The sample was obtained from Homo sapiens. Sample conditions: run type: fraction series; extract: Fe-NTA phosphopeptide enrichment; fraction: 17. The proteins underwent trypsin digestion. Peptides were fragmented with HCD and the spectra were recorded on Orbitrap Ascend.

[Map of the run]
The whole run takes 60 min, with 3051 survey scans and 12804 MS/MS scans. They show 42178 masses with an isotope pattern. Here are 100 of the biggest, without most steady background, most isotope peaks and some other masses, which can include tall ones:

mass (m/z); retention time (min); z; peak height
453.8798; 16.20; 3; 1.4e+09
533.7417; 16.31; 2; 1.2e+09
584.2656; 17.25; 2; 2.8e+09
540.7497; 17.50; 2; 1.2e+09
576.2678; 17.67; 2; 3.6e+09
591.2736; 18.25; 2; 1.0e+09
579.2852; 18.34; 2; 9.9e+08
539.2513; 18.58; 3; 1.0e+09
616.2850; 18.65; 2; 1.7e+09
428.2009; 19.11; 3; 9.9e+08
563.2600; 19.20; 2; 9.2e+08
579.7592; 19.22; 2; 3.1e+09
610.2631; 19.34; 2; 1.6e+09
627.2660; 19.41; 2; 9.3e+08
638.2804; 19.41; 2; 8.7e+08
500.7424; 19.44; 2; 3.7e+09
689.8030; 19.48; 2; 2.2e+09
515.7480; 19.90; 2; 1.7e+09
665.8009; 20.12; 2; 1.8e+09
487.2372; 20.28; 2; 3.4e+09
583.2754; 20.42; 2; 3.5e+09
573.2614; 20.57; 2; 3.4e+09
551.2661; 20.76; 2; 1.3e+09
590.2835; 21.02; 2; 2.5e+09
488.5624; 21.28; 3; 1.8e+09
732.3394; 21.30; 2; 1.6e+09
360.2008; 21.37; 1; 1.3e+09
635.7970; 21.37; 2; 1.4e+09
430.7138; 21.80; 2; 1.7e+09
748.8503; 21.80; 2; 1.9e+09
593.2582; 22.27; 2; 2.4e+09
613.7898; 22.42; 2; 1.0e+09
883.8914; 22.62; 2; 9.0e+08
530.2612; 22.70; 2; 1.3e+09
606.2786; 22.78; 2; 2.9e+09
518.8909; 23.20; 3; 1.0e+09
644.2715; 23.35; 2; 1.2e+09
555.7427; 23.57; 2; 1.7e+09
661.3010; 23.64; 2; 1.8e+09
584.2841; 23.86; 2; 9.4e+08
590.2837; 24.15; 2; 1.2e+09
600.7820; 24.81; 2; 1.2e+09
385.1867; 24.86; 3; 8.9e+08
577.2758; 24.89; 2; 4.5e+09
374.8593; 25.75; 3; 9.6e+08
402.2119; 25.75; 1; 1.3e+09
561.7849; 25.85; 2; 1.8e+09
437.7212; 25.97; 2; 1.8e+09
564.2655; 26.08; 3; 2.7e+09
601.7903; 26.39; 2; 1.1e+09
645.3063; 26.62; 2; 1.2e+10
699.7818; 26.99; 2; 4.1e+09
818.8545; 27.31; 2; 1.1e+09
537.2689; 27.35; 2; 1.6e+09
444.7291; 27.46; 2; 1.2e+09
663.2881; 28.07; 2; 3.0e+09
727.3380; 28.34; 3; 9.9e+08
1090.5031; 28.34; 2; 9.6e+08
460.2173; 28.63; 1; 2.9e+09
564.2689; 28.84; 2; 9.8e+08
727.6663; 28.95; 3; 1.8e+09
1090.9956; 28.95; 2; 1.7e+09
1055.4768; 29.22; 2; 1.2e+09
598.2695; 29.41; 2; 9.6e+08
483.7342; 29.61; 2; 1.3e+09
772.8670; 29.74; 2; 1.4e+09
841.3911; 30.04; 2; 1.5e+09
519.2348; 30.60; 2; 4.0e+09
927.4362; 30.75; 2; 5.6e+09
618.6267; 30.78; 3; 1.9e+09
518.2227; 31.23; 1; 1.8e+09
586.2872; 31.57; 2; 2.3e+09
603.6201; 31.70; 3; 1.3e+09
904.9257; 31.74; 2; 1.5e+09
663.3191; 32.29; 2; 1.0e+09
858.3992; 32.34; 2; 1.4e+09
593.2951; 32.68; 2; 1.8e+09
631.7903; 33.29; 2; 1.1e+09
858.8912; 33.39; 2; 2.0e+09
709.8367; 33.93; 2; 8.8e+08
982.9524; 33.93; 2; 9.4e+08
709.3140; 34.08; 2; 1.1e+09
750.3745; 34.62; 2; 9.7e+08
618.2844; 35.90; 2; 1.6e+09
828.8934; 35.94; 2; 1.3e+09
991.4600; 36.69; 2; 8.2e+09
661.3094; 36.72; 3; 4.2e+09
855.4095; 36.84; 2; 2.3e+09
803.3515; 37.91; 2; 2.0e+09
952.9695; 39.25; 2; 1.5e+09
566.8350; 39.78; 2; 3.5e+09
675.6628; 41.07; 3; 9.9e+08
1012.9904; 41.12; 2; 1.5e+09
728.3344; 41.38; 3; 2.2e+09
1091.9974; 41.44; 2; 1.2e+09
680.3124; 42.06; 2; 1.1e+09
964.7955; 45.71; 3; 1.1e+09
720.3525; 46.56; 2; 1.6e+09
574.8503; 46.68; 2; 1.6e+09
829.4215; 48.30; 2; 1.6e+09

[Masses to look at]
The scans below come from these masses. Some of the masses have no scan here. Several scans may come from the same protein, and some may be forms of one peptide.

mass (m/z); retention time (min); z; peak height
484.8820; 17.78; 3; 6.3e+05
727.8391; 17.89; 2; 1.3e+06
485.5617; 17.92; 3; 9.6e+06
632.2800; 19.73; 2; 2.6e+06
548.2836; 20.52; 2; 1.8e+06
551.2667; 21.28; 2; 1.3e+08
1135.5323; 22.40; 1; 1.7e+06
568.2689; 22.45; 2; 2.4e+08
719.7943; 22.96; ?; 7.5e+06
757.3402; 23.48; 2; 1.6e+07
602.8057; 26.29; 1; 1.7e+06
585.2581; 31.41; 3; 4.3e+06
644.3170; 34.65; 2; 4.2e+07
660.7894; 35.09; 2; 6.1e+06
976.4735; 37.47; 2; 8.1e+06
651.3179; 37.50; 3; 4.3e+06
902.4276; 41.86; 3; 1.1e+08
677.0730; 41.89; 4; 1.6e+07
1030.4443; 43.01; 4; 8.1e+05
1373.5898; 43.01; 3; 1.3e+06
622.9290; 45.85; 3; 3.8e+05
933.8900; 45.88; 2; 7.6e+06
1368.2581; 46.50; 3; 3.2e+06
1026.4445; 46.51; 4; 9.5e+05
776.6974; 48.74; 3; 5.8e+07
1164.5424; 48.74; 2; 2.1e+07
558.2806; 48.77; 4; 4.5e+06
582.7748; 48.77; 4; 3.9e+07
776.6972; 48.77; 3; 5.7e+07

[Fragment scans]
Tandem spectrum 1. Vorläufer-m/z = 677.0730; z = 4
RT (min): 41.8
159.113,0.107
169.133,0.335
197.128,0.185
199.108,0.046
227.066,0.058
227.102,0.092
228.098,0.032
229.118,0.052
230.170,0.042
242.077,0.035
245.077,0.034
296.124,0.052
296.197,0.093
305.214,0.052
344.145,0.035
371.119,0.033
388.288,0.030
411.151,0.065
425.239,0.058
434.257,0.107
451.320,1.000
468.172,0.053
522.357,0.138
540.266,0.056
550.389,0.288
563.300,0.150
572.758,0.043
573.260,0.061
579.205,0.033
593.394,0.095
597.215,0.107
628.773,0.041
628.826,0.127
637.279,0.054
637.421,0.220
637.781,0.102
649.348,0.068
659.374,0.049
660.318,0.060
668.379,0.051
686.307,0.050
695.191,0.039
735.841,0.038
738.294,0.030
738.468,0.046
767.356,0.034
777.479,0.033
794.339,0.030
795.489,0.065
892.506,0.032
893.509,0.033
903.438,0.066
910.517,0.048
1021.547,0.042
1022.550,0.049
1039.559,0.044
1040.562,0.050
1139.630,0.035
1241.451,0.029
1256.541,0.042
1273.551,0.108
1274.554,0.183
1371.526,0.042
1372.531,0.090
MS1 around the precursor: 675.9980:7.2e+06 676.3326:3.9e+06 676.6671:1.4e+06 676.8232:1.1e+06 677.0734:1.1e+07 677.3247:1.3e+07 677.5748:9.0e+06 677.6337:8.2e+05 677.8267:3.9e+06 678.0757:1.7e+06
Labelled peaks: 169.133 is int. PV-CO, 197.128 is int. PV, 199.108 is int. PE-CO, 227.066 is int. ED-H2O, 227.102 is int. PE, 229.118 is int. VE, 245.077 is int. ED, 296.197 is int. PVV, 305.214 is tag ion, 344.145 is int. VED, 425.239 is int. EPVV, 434.257 is b1, 451.320 is y1, 540.266 is int. PVVED, 550.389 is y2, 563.300 is b2, 637.421 is y3, 649.348 is a3, 660.318 is b3-NH3, 695.191 is int. PES[Phospho]DGE, 738.468 is y4, 777.479 is y5-H2O, 795.489 is y5, 892.506 is y6-H2O, 893.509 is y6-H2O isotope, 903.438 is b5, 910.517 is y6, 1021.547 is y7-H2O, 1022.550 is y7-H2O isotope, 1039.559 is y7, 1040.562 is y7 isotope, 1273.551 is b9-H3PO4, 1371.526 is b9
Putative peptide: [TMTpro]-EENPES[Phospho]DGEPVVEDGTSVK[TMTpro] (0.99)

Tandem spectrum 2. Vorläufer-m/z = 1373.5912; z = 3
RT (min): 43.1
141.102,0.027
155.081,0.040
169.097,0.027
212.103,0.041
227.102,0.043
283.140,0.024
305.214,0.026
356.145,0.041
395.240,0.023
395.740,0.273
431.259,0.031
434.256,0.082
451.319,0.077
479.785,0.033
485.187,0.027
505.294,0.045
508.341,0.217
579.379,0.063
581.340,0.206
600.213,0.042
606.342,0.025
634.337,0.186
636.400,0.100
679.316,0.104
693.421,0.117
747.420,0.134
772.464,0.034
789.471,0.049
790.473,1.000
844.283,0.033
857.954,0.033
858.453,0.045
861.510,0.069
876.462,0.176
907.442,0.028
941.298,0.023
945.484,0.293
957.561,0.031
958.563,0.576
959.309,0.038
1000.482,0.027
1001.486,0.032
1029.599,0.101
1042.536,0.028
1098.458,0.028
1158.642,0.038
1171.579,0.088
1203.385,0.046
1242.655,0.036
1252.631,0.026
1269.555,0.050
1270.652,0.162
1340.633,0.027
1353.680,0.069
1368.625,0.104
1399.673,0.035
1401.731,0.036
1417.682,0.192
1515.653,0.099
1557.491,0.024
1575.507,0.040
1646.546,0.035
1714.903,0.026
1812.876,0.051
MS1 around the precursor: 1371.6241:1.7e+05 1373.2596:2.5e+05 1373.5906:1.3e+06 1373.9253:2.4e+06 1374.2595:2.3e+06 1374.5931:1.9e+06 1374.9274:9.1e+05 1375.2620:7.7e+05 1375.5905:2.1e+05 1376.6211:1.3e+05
Labelled peaks: 141.102 is int. AP-CO, 155.081 is int. PG, 169.097 is int. AP, 212.103 is int. PGG, 227.102 is int. PE, 283.140 is int. APGG, 305.214 is tag ion, 356.145 is int. PEE, 395.740 is y6++, 431.259 is y7++, 434.256 is b1, 451.319 is y1, 479.785 is y8++, 485.187 is int. PEEE, 505.294 is b2, 508.341 is y2, 579.379 is y3, 600.213 is int. PEEED, 606.342 is a3, 634.337 is b3, 636.400 is y4, 693.421 is y5, 747.420 is b4, 790.473 is y6, 858.453 is b5-H2O, 861.510 is y7, 876.462 is b5, 945.484 is b6-H3PO4, 958.563 is y8, 1029.599 is y9, 1042.536 is b7-H3PO4, 1158.642 is y10, 1171.579 is b8-H3PO4, 1269.555 is b8, 1270.652 is b9-H3PO4, 1340.633 is a9, 1368.625 is b9, 1401.731 is y13, 1417.682 is b10-H3PO4, 1515.653 is b10
Putative peptide: [TMTpro]-EAELES[Phospho]PEVM[Oxidation]PEEEDEDDEDGGEEAPAPGGAGK[TMTpro] (0.99)

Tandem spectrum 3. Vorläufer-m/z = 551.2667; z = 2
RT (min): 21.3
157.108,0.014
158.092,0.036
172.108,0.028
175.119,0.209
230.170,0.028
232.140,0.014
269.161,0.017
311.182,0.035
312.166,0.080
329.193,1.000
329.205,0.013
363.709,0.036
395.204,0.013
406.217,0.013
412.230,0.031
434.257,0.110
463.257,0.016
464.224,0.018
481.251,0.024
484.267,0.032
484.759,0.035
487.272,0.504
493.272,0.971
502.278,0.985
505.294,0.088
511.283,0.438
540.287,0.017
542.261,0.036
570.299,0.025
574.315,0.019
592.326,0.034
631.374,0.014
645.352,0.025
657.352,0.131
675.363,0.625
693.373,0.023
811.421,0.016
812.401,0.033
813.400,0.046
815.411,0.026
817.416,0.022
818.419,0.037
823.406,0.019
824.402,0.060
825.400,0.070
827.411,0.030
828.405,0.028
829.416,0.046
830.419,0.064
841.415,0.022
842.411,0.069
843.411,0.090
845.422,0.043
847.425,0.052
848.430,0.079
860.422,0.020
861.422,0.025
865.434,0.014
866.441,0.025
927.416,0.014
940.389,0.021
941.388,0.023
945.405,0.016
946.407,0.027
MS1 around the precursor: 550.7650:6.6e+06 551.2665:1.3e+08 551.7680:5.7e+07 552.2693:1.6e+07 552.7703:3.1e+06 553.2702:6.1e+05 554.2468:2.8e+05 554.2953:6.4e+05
Labelled peaks: 157.108 is y1-H2O, 158.092 is y1-NH3, 175.119 is y1, 232.140 is y2, 311.182 is y3-H2O, 312.166 is y3-NH3, 329.193 is y3, 412.230 is y4-H3PO4, 434.257 is b1, 502.278 is p-H3PO4++, 505.294 is b2, 542.261 is p-H2O++, 570.299 is y6-H3PO4, 574.315 is b3-H2O, 592.326 is b3, 675.363 is b4-H3PO4, 927.416 is b6
Putative peptide: [TMTpro]-EAST[Phospho]PGR (0.99)

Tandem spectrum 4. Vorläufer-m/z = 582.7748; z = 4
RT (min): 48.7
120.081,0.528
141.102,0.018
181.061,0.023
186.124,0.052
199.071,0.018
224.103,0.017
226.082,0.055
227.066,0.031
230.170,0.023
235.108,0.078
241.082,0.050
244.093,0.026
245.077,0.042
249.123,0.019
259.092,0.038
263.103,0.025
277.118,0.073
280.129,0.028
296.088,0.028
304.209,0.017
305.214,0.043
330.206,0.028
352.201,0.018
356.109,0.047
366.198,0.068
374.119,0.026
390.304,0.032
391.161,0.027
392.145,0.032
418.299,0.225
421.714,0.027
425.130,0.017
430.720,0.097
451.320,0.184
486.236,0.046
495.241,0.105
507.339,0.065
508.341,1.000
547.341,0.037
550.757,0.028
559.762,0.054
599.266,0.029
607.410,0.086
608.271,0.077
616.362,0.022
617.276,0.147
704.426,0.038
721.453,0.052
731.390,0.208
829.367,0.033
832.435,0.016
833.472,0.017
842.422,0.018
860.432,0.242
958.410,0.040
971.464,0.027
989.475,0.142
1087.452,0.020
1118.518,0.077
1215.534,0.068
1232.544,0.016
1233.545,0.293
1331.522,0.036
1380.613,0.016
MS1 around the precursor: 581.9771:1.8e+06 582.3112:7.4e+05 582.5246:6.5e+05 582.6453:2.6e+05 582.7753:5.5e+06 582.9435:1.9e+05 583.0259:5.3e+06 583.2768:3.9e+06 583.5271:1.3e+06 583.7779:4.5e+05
Labelled peaks: 120.081 is F immonium, 226.082 is int. EN-H2O, 227.066 is int. DE-H2O, 235.108 is int. DF-CO, 241.082 is int. EE-H2O, 244.093 is int. EN, 245.077 is int. DE, 249.123 is int. FE-CO, 259.092 is int. EE, 263.103 is int. DF, 277.118 is int. FE, 304.209 is y3++, 305.214 is tag ion, 356.109 is int. DEE-H2O, 374.119 is int. DEE, 390.304 is a1, 391.161 is int. FEN, 392.145 is int. EDF, 418.299 is b1, 451.320 is y1, 508.341 is y2, 547.341 is b2, 607.410 is y3, 616.362 is b3-H3PO4, 704.426 is y4-NH3, 721.453 is y4, 731.390 is b4-H3PO4, 829.367 is b4, 833.472 is y5-NH3, 860.432 is b5-H3PO4, 958.410 is b5, 989.475 is b6-H3PO4, 1087.452 is b6, 1118.518 is b7-H3PO4, 1233.545 is b8-H3PO4, 1331.522 is b8, 1380.613 is b9-H3PO4
Putative peptide: [TMTpro]-IES[Phospho]DEEEDFENVGK[TMTpro] (0.99)

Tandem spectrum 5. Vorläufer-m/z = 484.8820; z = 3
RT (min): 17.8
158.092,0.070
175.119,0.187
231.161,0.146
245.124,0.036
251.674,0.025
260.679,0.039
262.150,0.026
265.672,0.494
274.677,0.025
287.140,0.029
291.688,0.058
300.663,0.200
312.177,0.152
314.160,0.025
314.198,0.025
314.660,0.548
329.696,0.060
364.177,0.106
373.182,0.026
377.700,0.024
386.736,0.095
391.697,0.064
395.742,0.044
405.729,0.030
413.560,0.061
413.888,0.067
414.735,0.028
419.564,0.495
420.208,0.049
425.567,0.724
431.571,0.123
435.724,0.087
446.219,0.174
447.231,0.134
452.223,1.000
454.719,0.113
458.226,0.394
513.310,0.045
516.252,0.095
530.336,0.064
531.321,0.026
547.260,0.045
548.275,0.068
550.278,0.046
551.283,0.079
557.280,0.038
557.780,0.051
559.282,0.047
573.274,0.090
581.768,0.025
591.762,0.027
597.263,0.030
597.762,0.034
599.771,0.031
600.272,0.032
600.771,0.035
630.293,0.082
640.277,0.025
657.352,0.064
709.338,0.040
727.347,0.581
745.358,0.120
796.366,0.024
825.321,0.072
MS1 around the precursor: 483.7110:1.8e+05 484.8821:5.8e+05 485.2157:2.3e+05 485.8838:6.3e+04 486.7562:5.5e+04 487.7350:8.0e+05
Labelled peaks: 158.092 is y1-NH3, 175.119 is y1, 231.161 is b1++, 245.124 is y2-NH3, 262.150 is y2, 265.672 is b2-H3PO4++, 287.140 is y7-H3PO4++, 314.198 is b3-H3PO4++, 314.660 is b2++, 364.177 is y9-H3PO4++, 373.182 is y4-NH3, 391.697 is b4++, 420.208 is b5++, 447.231 is y5, 452.223 is p-H3PO4+++, 454.719 is b6-H3PO4++, 516.252 is y6-H3PO4, 530.336 is b2-H3PO4, 547.260 is b9-H3PO4++, 573.274 is y7-H3PO4, 630.293 is y8-H3PO4, 727.347 is y9-H3PO4, 825.321 is y9
Putative peptide: [TMTpro]-RS[Phospho]PGGS[Phospho]GGASR (0.99)

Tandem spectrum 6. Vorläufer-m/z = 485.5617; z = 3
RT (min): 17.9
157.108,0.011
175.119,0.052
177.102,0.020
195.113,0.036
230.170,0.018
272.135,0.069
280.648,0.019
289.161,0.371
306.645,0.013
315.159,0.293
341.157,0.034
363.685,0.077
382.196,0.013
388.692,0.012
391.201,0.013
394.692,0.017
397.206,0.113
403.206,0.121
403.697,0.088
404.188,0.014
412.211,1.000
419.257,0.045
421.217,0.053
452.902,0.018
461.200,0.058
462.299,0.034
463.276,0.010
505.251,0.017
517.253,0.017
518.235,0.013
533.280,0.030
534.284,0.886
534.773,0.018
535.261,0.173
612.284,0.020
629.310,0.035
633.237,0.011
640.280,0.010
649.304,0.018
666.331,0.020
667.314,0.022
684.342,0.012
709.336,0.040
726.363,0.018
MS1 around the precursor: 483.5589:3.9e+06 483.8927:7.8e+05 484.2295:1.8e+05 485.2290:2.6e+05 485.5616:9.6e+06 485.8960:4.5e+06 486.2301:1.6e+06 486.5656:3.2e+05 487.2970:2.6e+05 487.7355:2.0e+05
Labelled peaks: 157.108 is y1-H2O, 175.119 is y1, 195.113 is int. PP, 272.135 is y2-NH3, 280.648 is y4++, 289.161 is y2, 315.159 is y5-H3PO4++, 363.685 is y6-H3PO4++, 404.188 is y3, 412.211 is y7-H3PO4++, 419.257 is b1, 452.902 is p-H3PO4+++, 461.200 is y7++, 517.253 is b2-NH3, 534.284 is b2, 534.773 is b7-H3PO4++, 629.310 is y5-H3PO4, 633.237 is int. PPS[Phospho]RD, 726.363 is y6-H3PO4
Putative peptide: [TMTpro]-NDPPS[Phospho]RDNR (0.99)

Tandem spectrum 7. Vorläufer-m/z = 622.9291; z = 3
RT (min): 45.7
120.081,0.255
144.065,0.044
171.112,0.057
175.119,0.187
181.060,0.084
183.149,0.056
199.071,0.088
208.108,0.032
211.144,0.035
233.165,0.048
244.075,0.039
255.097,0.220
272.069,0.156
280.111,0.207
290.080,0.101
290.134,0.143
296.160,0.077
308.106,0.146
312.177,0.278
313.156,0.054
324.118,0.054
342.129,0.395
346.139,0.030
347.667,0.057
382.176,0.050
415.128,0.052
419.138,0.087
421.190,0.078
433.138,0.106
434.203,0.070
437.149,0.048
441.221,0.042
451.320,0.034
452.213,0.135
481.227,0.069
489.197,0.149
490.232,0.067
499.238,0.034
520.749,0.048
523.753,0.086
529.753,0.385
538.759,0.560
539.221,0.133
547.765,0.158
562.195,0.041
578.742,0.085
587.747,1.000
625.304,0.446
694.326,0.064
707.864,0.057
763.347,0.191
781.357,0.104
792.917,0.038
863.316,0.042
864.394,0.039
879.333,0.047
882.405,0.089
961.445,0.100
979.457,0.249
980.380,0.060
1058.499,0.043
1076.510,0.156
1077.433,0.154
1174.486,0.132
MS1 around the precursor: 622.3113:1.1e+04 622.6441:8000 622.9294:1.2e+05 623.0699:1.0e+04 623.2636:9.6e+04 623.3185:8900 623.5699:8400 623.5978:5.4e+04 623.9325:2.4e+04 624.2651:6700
Labelled peaks: 120.081 is F immonium, 144.065 is b1, 175.119 is y1, 183.149 is int. LP-CO, 211.144 is int. LP, 255.097 is b2-H2O, 272.069 is int. EC[Carbamidomethyl]-H2O, 280.111 is int. C[Carbamidomethyl]F-CO, 290.080 is int. EC[Carbamidomethyl], 296.160 is int. PPT, 308.106 is int. C[Carbamidomethyl]F, 312.177 is y2, 313.156 is y5++, 347.667 is y6-H3PO4++, 415.128 is b3-H2O, 419.138 is int. EC[Carbamidomethyl]F-H2O, 421.190 is int. C[Carbamidomethyl]FL, 433.138 is b3, 437.149 is int. EC[Carbamidomethyl]F, 441.221 is y3, 490.232 is y9-H3PO4++, 538.759 is y10-H3PO4++, 539.221 is y9++, 562.195 is b4-H2O, 578.742 is y10-H2O++, 587.747 is y10++, 625.304 is y5, 694.326 is y6-H3PO4, 781.357 is y7-H3PO4, 879.333 is y7, 882.405 is y8-H3PO4, 979.457 is y9-H3PO4, 980.380 is y8, 1076.510 is y10-H3PO4, 1077.433 is y9, 1174.486 is y10
Putative peptide: [Acetyl]-TEC[Carbamidomethyl]FLPPTSS[Phospho]PSEHR (0.99)

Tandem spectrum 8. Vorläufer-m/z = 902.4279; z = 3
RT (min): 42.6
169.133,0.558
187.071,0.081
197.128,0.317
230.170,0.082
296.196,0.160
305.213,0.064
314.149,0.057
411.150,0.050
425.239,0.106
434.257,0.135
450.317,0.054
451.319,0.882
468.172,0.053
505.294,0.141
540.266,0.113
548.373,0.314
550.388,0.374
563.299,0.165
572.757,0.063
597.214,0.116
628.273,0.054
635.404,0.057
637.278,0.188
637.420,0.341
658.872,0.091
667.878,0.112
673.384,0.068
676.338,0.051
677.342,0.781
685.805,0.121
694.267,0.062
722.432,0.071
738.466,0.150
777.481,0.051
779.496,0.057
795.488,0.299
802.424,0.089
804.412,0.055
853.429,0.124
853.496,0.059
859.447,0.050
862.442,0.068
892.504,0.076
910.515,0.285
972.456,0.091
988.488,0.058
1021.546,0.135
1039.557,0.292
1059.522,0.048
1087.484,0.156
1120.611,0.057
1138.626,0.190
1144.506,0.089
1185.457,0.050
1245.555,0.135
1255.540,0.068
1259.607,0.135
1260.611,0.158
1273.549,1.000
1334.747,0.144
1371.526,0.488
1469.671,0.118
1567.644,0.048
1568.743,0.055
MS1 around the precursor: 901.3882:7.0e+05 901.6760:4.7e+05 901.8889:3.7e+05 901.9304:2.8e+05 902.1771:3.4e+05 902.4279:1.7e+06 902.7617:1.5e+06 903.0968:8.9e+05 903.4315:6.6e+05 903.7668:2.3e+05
Same neutral mass as scan 1, in a different charge state. Shared peaks include that scan's b9, y1, y2, y3, y4, y5, y6 and y7.
Labelled peaks: 169.133 is int. PV-CO, 187.071 is int. GE, 197.128 is int. PV, 296.196 is int. PVV, 305.213 is tag ion, 425.239 is int. EPVV, 434.257 is b1, 451.319 is y1, 540.266 is int. PVVED, 550.388 is y2, 563.299 is b2, 637.420 is y3, 658.872 is y10-H2O++, 667.878 is y10++, 677.342 is b3, 738.466 is y4, 777.481 is y5-H2O, 795.488 is y5, 892.504 is y6-H2O, 910.515 is y6, 972.456 is b6-H3PO4, 1021.546 is y7-H2O, 1039.557 is y7, 1087.484 is b7-H3PO4, 1120.611 is y8-H2O, 1138.626 is y8, 1144.506 is b8-H3PO4, 1185.457 is b7, 1273.549 is b9-H3PO4, 1334.747 is y10, 1371.526 is b9, 1469.671 is b11-H3PO4, 1567.644 is b11, 1568.743 is b12-H3PO4
Putative peptide: [TMTpro]-EENPES[Phospho]DGEPVVEDGTSVK[TMTpro] (0.99)

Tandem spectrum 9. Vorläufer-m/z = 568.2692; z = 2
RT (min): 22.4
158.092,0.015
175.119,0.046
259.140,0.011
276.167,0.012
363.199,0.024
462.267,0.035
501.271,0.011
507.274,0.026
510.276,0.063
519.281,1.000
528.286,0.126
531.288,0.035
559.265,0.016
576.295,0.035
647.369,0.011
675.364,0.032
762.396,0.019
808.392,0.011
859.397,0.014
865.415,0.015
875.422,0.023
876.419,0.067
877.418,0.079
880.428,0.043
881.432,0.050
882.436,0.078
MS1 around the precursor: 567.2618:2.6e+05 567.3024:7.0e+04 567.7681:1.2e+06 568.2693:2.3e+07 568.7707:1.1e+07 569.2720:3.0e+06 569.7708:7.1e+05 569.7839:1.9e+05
Labelled peaks: 158.092 is y1-NH3, 175.119 is y1, 259.140 is y2-NH3, 276.167 is y2, 363.199 is y3, 462.267 is y4, 507.274 is b2, 519.281 is p-H3PO4++, 531.288 is y5-H3PO4, 559.265 is p-H2O++, 576.295 is b3-H3PO4, 675.364 is b4-H3PO4, 762.396 is b5-H3PO4
Putative peptide: [TMTpro]-SDS[Phospho]VSTR (0.98)

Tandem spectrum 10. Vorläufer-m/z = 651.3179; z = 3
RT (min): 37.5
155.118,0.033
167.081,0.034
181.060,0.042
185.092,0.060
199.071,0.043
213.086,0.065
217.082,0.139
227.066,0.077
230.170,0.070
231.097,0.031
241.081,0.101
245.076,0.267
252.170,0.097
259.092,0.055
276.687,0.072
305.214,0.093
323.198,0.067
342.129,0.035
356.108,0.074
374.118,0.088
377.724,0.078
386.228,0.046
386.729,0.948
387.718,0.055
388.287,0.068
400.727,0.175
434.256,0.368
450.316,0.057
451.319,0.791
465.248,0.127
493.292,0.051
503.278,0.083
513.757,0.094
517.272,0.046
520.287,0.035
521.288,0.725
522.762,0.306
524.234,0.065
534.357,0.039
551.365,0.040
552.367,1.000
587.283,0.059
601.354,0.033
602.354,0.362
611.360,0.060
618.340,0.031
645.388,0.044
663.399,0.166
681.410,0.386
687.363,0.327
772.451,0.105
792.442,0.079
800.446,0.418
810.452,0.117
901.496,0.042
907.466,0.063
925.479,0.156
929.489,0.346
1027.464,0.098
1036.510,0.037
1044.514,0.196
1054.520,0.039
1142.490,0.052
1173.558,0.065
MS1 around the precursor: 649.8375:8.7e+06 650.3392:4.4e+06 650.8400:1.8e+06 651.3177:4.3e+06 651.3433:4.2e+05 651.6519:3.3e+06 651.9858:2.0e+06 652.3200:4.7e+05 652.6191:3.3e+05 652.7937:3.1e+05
Labelled peaks: 167.081 is int. SP-H2O, 185.092 is int. SP, 213.086 is int. ET-H2O, 217.082 is int. ED-CO, 227.066 is int. ED-H2O, 231.097 is int. ET, 241.081 is int. EE-H2O, 245.076 is int. ED, 259.092 is int. EE, 276.687 is y2++, 305.214 is tag ion, 356.108 is int. EDE-H2O, 374.118 is int. EDE, 434.256 is b1, 451.319 is y1, 493.292 is a2, 503.278 is b2-H2O, 521.288 is b2, 534.357 is y2-H2O, 552.367 is y2, 618.340 is b3, 663.399 is y3-H2O, 681.410 is y3, 687.363 is b4-H3PO4, 792.442 is y4-H2O, 800.446 is b5-H3PO4, 810.452 is y4, 907.466 is y5-H2O, 925.479 is y5, 929.489 is b6-H3PO4, 1027.464 is b6, 1036.510 is y6-H2O, 1044.514 is b7-H3PO4, 1054.520 is y6, 1142.490 is b7, 1173.558 is b8-H3PO4
Putative peptide: [TMTpro]-ESPS[Phospho]LEDEETK[TMTpro] (0.99)

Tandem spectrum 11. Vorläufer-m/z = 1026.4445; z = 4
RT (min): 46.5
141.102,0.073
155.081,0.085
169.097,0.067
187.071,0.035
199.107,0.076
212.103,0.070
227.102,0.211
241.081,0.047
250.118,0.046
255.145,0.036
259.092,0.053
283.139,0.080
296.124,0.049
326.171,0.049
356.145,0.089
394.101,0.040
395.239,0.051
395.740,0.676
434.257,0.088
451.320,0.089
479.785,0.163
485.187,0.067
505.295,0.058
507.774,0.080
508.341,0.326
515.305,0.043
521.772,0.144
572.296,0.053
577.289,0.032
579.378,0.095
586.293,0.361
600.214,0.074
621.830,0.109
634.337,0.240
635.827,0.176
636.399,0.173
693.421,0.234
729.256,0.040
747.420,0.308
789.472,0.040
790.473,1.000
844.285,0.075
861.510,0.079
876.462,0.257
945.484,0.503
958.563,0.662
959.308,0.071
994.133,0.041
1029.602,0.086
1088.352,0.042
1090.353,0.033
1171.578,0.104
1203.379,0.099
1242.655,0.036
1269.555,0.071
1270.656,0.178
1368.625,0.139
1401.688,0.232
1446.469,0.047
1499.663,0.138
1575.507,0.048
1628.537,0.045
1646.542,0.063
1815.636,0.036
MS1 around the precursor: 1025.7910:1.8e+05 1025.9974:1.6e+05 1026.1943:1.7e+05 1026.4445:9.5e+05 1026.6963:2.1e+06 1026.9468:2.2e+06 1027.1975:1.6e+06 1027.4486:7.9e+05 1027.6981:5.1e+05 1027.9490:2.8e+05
Against scan 2, the neutral mass is about 16.00 Da lighter. Shared peaks include that scan's y4, y5, y6, y6++, y7, y8, y8++ and y9. Moved by the same mass: that scan's b10 to 1499.663.
Labelled peaks: 141.102 is int. AP-CO, 155.081 is int. PG, 169.097 is int. AP, 187.071 is int. GE, 199.107 is int. PE-CO, 212.103 is int. PGG, 227.102 is int. PE, 241.081 is int. EE-H2O, 259.092 is int. EE, 283.139 is int. APGG, 326.171 is int. PEV, 356.145 is int. PEE, 394.101 is int. ES[Phospho]P, 395.740 is y6++, 434.257 is b1, 451.320 is y1, 479.785 is y8++, 485.187 is int. PEEE, 505.295 is b2, 508.341 is y2, 515.305 is y9++, 579.378 is y3, 600.214 is int. PEEED, 634.337 is b3, 635.827 is y11-NH3++, 636.399 is y4, 693.421 is y5, 729.256 is int. PEEEDE, 747.420 is b4, 790.473 is y6, 861.510 is y7, 876.462 is b5, 945.484 is b6-H3PO4, 958.563 is y8, 1029.602 is y9, 1171.578 is b8-H3PO4, 1269.555 is b8, 1270.656 is b9-H3PO4, 1368.625 is b9, 1401.688 is b10-H3PO4, 1499.663 is b10
Putative peptide: [TMTpro]-EAELES[Phospho]PEVMPEEEDEDDEDGGEEAPAPGGAGK[TMTpro] (0.99)

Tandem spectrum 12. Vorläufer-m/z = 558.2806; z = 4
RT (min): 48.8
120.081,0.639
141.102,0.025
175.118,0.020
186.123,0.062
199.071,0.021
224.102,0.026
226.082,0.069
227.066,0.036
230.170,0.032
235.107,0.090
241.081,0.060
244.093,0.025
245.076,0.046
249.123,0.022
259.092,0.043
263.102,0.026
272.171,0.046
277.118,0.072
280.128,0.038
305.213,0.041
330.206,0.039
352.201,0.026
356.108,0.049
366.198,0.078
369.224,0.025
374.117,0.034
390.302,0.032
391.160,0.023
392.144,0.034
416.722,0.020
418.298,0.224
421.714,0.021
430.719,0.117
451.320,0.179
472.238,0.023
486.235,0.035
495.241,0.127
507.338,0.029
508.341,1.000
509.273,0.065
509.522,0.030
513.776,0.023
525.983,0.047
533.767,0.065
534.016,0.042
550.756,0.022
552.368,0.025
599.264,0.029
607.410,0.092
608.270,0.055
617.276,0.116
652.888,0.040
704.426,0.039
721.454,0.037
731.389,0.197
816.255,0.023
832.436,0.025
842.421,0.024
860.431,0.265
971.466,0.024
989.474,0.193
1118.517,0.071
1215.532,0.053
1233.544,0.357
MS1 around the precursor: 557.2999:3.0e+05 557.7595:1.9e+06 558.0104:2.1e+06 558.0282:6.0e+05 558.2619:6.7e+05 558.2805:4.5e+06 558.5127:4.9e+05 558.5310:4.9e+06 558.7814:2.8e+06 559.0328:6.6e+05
Compared with scan 4, this peptide measures about 97.98 Da lighter. Shared peaks include that scan's b1, y1, y2, y3 and y4. Shifted by that mass: that scan's b4 to 731.389, b5 to 860.431, b6 to 989.474, b8 to 1233.544.
Labelled peaks: 120.081 is F immonium, 199.071 is int. ES[Dehydrated], 226.082 is int. EN-H2O, 227.066 is int. DE-H2O, 235.107 is int. DF-CO, 241.081 is int. EE-H2O, 244.093 is int. EN, 245.076 is int. DE, 249.123 is int. FE-CO, 259.092 is int. EE, 263.102 is int. DF, 277.118 is int. FE, 305.213 is tag ion, 356.108 is int. DEE-H2O, 374.117 is int. DEE, 390.302 is a1, 391.160 is int. FEN, 392.144 is int. EDF, 418.298 is b1, 451.320 is y1, 508.341 is y2, 607.410 is y3, 704.426 is y4-NH3, 721.454 is y4, 731.389 is b4, 832.436 is a5, 842.421 is b5-H2O, 860.431 is b5, 971.466 is b6-H2O, 989.474 is b6, 1118.517 is b7, 1215.532 is b8-H2O, 1233.544 is b8
Putative peptide: [TMTpro]-IES[Dehydrated]DEEEDFENVGK[TMTpro] (0.80); or [TMTpro]-IESD[Dehydrated]EEEDFENVGK[TMTpro] (0.05)

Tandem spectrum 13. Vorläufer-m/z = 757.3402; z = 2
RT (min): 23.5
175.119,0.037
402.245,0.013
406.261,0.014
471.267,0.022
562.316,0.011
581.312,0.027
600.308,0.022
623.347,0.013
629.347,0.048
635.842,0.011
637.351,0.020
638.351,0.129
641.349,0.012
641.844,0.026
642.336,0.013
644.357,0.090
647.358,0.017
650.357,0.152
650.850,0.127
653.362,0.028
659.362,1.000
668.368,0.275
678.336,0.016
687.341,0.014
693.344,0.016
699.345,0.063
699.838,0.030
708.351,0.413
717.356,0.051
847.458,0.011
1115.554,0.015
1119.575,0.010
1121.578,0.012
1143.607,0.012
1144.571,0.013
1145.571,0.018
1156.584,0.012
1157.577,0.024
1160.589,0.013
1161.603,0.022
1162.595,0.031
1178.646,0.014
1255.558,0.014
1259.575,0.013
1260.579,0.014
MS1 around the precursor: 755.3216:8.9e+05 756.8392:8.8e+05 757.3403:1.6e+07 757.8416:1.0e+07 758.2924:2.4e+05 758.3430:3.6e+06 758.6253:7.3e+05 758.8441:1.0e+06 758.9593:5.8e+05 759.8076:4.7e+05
Labelled peaks: 175.119 is y1, 402.245 is y3, 406.261 is b1, 471.267 is y4-H3PO4, 562.316 is b3-H3PO4, 600.308 is y5-H3PO4, 708.351 is p-H3PO4++, 847.458 is b5-H3PO4
Putative peptide: [TMTpro]-TS[Phospho]SRES[Phospho]LNR (0.55); or [TMTpro]-TSS[Phospho]RES[Phospho]LNR (0.40)

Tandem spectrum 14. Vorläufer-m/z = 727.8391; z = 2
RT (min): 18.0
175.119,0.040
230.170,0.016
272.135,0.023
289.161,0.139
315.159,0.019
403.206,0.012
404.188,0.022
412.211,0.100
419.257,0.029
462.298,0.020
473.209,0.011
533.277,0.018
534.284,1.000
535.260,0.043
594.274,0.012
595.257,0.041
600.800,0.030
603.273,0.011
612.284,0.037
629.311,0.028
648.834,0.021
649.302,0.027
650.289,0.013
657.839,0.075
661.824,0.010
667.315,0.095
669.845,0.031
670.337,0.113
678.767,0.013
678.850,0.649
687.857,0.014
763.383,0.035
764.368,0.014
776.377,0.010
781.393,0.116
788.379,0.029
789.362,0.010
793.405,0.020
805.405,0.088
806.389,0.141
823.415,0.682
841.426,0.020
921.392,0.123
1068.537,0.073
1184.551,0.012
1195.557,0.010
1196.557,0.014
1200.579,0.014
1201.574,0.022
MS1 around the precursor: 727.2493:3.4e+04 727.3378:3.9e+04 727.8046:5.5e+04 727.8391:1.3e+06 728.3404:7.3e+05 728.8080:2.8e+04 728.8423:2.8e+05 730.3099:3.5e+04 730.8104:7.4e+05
Same neutral mass as scan 6, in a different charge state and at about the same time. The peaks in common include that scan's b1, b2, y1, y2 and y3.
Labelled peaks: 175.119 is y1, 272.135 is y2-NH3, 289.161 is y2, 315.159 is y5-H3PO4++, 404.188 is y3, 412.211 is y7-H3PO4++, 419.257 is b1, 534.284 is b2, 629.311 is y5-H3PO4, 678.850 is p-H3PO4++, 823.415 is y7-H3PO4, 921.392 is y7, 1068.537 is b7-H3PO4
Putative peptide: [TMTpro]-NDPPS[Phospho]RDNR (0.99)

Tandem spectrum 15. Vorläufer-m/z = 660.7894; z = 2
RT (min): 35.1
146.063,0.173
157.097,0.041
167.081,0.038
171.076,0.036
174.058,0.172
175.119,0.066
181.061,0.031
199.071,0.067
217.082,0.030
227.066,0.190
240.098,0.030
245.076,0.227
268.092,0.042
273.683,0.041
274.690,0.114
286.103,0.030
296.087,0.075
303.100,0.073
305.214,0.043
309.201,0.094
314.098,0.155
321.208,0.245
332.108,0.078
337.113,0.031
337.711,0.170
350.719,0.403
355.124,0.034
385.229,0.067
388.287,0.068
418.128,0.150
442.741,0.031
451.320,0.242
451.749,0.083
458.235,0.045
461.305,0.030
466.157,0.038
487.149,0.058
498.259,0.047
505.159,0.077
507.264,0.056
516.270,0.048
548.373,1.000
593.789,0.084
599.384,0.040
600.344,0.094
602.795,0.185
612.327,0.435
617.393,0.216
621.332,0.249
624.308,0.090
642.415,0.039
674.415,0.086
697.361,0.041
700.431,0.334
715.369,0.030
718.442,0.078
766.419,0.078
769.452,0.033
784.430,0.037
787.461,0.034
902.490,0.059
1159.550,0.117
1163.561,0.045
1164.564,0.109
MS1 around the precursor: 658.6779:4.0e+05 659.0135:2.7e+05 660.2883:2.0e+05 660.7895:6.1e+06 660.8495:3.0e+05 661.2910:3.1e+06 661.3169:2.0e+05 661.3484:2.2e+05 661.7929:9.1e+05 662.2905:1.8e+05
Labelled peaks: 146.063 is a1, 174.058 is b1, 303.100 is b2, 305.214 is tag ion, 314.098 is int. EDS-H2O, 332.108 is int. EDS, 418.128 is b3, 451.320 is y1, 487.149 is b4-H2O, 505.159 is b4, 548.373 is y2, 617.393 is y3-H3PO4, 697.361 is y3-H2O, 715.369 is y3, 718.442 is y4-H3PO4
Putative peptide: [Acetyl]-MEDSTS[Phospho]PK[TMTpro] (0.99)

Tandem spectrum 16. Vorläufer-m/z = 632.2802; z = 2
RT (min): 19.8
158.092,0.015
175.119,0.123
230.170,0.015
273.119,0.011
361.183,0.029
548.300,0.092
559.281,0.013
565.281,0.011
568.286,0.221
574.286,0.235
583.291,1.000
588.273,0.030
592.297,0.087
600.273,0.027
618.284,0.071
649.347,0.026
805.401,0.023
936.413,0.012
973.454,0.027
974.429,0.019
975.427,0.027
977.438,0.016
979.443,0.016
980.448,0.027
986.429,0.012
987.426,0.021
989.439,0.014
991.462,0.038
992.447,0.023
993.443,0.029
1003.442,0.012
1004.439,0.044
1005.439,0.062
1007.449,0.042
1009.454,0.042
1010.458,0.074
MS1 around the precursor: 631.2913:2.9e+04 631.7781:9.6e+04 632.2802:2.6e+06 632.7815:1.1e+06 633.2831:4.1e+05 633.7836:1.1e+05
Labelled peaks: 158.092 is y1-NH3, 175.119 is y1, 273.119 is y2-NH3, 361.183 is y3, 548.300 is b3, 583.291 is p-H3PO4++, 618.284 is y6-H3PO4, 649.347 is b4, 805.401 is b6-H3PO4, 991.462 is b8-H3PO4
Putative peptide: [TMTpro]-GADTS[Phospho]SADR (0.55); or [TMTpro]-GADTSS[Phospho]ADR (0.40)

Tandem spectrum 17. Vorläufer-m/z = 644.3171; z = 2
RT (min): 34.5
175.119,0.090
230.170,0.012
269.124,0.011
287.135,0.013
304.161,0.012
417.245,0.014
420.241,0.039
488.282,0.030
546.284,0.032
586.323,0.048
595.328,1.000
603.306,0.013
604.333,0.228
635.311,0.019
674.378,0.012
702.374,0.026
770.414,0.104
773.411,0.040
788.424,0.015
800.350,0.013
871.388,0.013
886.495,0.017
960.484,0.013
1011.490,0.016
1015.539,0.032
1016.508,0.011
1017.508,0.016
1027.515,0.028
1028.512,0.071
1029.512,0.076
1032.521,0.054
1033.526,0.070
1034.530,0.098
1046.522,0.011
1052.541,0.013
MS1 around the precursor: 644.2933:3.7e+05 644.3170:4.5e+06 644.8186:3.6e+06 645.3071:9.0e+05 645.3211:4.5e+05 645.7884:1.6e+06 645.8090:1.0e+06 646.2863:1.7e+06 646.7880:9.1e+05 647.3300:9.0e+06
Labelled peaks: 175.119 is y1, 287.135 is y2-NH3, 304.161 is y2, 417.245 is y3, 420.241 is b1, 595.328 is p-H3PO4++, 635.311 is p-H2O++, 770.414 is y7-H3PO4, 773.411 is b5-H3PO4, 871.388 is b5, 886.495 is b6-H3PO4, 1015.539 is b7-H3PO4
Putative peptide: [TMTpro]-DGINS[Phospho]LER (0.99)

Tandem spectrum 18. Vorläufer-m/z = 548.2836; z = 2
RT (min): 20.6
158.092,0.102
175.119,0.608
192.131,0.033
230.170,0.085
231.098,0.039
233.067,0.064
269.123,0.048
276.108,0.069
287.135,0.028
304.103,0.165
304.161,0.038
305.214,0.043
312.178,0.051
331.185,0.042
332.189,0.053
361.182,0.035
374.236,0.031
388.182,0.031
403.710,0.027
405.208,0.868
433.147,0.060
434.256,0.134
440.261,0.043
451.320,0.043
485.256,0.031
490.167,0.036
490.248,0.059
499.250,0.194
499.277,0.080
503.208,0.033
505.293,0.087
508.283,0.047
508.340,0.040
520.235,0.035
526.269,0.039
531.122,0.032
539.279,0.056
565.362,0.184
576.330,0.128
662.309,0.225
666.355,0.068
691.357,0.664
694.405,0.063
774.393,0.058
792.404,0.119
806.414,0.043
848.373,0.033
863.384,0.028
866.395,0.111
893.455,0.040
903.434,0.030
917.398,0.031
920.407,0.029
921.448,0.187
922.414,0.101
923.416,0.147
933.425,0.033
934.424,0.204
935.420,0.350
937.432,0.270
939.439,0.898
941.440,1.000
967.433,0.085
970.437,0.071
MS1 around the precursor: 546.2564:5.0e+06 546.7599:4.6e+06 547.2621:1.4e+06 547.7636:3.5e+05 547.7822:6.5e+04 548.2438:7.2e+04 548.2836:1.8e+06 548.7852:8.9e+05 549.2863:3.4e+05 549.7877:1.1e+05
Labelled peaks: 158.092 is y1-NH3, 175.119 is y1, 287.135 is y2-NH3, 304.161 is y2, 305.214 is tag ion, 388.182 is y3-NH3, 405.208 is y3, 434.256 is b1, 503.208 is y4-NH3, 505.293 is b2, 520.235 is y4, 539.279 is p-H2O++, 576.330 is b3, 662.309 is y6, 691.357 is b4, 774.393 is b5-H2O, 792.404 is b5, 893.455 is a6, 903.434 is b6-H2O, 921.448 is b6
Putative peptide: [TMTpro]-EAADTER (0.99)

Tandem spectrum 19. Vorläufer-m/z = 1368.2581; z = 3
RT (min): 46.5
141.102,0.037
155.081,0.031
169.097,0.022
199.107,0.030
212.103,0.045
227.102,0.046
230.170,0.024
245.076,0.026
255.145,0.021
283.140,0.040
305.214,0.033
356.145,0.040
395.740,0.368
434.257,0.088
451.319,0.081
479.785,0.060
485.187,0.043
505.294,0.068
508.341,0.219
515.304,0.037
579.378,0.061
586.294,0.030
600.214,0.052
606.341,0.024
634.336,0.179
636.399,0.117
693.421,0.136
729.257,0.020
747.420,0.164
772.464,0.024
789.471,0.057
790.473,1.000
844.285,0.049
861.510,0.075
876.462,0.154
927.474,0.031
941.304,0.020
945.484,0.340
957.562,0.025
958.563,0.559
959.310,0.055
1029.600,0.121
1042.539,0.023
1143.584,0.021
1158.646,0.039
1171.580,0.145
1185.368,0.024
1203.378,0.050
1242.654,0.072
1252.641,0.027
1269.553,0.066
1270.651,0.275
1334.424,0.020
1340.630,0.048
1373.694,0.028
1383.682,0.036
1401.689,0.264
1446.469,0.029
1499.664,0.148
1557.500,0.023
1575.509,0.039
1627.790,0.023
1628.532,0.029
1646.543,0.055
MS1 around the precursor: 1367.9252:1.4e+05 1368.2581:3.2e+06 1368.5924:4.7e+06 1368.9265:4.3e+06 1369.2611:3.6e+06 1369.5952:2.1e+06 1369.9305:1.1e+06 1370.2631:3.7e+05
Same neutral mass as scan 11, in a different charge state and at about the same time. Shared peaks include scan 11's y5, y6, y6++, y7, y8, y8++, y9 and y9++.
Labelled peaks: 141.102 is int. AP-CO, 155.081 is int. PG, 169.097 is int. AP, 199.107 is int. PE-CO, 212.103 is int. PGG, 227.102 is int. PE, 245.076 is int. ED, 283.140 is int. APGG, 305.214 is tag ion, 356.145 is int. PEE, 395.740 is y6++, 434.257 is b1, 451.319 is y1, 479.785 is y8++, 485.187 is int. PEEE, 505.294 is b2, 508.341 is y2, 515.304 is y9++, 579.378 is y3, 600.214 is int. PEEED, 606.341 is a3, 634.336 is b3, 636.399 is y4, 693.421 is y5, 729.257 is int. PEEEDE, 747.420 is b4, 790.473 is y6, 861.510 is y7, 876.462 is b5, 945.484 is b6-H3PO4, 958.563 is y8, 1029.600 is y9, 1042.539 is b7-H3PO4, 1158.646 is y10, 1171.580 is b8-H3PO4, 1269.553 is b8, 1270.651 is b9-H3PO4, 1401.689 is b10-H3PO4, 1499.664 is b10, 1627.790 is b12-H3PO4
Putative peptide: [TMTpro]-EAELES[Phospho]PEVMPEEEDEDDEDGGEEAPAPGGAGK[TMTpro] (0.99)

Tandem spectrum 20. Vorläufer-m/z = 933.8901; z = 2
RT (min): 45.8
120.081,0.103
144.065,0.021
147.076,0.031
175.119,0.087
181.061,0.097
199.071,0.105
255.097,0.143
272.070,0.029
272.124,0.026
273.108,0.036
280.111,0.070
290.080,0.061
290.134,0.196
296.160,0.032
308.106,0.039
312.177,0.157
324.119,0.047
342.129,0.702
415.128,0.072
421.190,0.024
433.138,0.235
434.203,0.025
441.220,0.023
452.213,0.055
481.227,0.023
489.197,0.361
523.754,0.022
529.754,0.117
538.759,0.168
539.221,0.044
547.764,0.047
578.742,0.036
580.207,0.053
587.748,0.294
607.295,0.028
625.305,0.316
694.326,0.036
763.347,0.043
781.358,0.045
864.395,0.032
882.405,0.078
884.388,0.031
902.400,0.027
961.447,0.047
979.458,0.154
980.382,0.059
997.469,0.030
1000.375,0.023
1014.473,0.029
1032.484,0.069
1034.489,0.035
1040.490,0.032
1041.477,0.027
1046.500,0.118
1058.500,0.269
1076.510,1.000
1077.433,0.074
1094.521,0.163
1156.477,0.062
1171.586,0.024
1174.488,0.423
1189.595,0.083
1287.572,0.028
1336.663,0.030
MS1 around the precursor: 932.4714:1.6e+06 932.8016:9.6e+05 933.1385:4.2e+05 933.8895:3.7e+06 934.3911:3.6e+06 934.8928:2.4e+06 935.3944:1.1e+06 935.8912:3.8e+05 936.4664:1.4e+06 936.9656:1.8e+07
The same neutral mass as scan 7, at another charge and at about the same time. Shared peaks include that scan's y2, y3, y5, y8, y9, y9++, y10 and y10++.
Labelled peaks: 120.081 is F immonium, 144.065 is b1, 175.119 is y1, 255.097 is b2-H2O, 272.070 is int. EC[Carbamidomethyl]-H2O, 273.108 is b2, 280.111 is int. C[Carbamidomethyl]F-CO, 290.080 is int. EC[Carbamidomethyl], 296.160 is int. PPT, 308.106 is int. C[Carbamidomethyl]F, 312.177 is y2, 415.128 is b3-H2O, 421.190 is int. C[Carbamidomethyl]FL, 433.138 is b3, 441.220 is y3, 538.759 is y10-H3PO4++, 539.221 is y9++, 578.742 is y10-H2O++, 580.207 is b4, 587.748 is y10++, 607.295 is y5-H2O, 625.305 is y5, 694.326 is y6-H3PO4, 781.358 is y7-H3PO4, 882.405 is y8-H3PO4, 979.458 is y9-H3PO4, 980.382 is y8, 1076.510 is y10-H3PO4, 1077.433 is y9, 1156.477 is y10-H2O, 1174.488 is y10, 1189.595 is y11-H3PO4, 1287.572 is y11, 1336.663 is y12-H3PO4
Putative peptide: [Acetyl]-TEC[Carbamidomethyl]FLPPTSS[Phospho]PSEHR (0.95)

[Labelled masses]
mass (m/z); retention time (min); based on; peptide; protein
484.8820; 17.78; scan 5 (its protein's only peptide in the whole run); [TMTpro]-RS[Phospho]PGGS[Phospho]GGASR; ERMP1 (rests on one peptide)
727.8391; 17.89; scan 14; [TMTpro]-NDPPS[Phospho]RDNR; KIF2A
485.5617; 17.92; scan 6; [TMTpro]-NDPPS[Phospho]RDNR; KIF2A
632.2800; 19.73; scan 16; [TMTpro]-GADTS[Phospho]SADR (site uncertain); KIF2A (or a close relative)
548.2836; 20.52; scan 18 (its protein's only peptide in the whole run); [TMTpro]-EAADTER; CKAP4 (rests on one peptide)
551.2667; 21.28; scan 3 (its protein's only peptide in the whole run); [TMTpro]-EAST[Phospho]PGR; CCDC88C (rests on one peptide)
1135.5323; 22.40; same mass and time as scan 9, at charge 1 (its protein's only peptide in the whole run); [TMTpro]-SDS[Phospho]VSTR; PRRG1 (or a close relative) (rests on one peptide)
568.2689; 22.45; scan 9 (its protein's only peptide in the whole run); [TMTpro]-SDS[Phospho]VSTR; PRRG1 (or a close relative) (rests on one peptide)
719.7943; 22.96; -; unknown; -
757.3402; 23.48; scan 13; [TMTpro]-TS[Phospho]SRES[Phospho]LNR (site uncertain); GOLGA4
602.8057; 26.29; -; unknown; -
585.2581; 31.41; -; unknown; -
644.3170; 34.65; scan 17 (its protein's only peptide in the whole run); [TMTpro]-DGINS[Phospho]LER; KDM5B (rests on one peptide)
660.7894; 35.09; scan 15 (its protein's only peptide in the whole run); [Acetyl]-MEDSTS[Phospho]PK[TMTpro]; RSPH4A (rests on one peptide)
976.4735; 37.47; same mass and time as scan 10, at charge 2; [TMTpro]-ESPS[Phospho]LEDEETK[TMTpro]; RSF1
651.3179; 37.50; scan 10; [TMTpro]-ESPS[Phospho]LEDEETK[TMTpro]; RSF1
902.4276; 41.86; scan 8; [TMTpro]-EENPES[Phospho]DGEPVVEDGTSVK[TMTpro]; GOLGA4
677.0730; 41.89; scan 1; [TMTpro]-EENPES[Phospho]DGEPVVEDGTSVK[TMTpro]; GOLGA4
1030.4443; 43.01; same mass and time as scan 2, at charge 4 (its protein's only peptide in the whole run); [TMTpro]-EAELES[Phospho]PEVM[Oxidation]PEEEDEDDEDGGEEAPAPGGAGK[TMTpro]; SUGP2 (rests on one peptide)
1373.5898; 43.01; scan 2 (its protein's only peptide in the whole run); [TMTpro]-EAELES[Phospho]PEVM[Oxidation]PEEEDEDDEDGGEEAPAPGGAGK[TMTpro]; SUGP2 (rests on one peptide)
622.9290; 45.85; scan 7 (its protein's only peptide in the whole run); [Acetyl]-TEC[Carbamidomethyl]FLPPTSS[Phospho]PSEHR; RALBP1 (rests on one peptide)
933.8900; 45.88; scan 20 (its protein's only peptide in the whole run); [Acetyl]-TEC[Carbamidomethyl]FLPPTSS[Phospho]PSEHR; RALBP1 (rests on one peptide)
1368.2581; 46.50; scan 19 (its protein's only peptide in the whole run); [TMTpro]-EAELES[Phospho]PEVMPEEEDEDDEDGGEEAPAPGGAGK[TMTpro]; SUGP2 (rests on one peptide)
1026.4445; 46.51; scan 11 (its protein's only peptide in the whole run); [TMTpro]-EAELES[Phospho]PEVMPEEEDEDDEDGGEEAPAPGGAGK[TMTpro]; SUGP2 (rests on one peptide)
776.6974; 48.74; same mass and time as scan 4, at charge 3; [TMTpro]-IES[Phospho]DEEEDFENVGK[TMTpro]; RSF1
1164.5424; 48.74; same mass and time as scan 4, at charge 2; [TMTpro]-IES[Phospho]DEEEDFENVGK[TMTpro]; RSF1
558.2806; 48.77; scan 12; [TMTpro]-IES[Dehydrated]DEEEDFENVGK[TMTpro] (site uncertain); RSF1
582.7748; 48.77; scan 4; [TMTpro]-IES[Phospho]DEEEDFENVGK[TMTpro]; RSF1
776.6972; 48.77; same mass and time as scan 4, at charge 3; [TMTpro]-IES[Phospho]DEEEDFENVGK[TMTpro]; RSF1

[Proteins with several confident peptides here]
- Scans 1, 8 and 13: 2 peptides of Golgin subfamily A member 4 (GOLGA4, Q13439). These scans cover residues 96-104 and 261-279 of its 2230 residues.
- Scans 4, 10 and 12: 2 peptides of Remodeling and spacing factor 1 (RSF1, Q96T23). These scans cover residues 226-236 and 1343-1356 of its 1441 residues.
- Scans 6, 14 and 16: 2 peptides of Kinesin-like protein KIF2A (KIF2A, O00139). These scans cover residues 103-111 and 464-472 of its 706 residues. 1 of the peptides could also come from a close relative.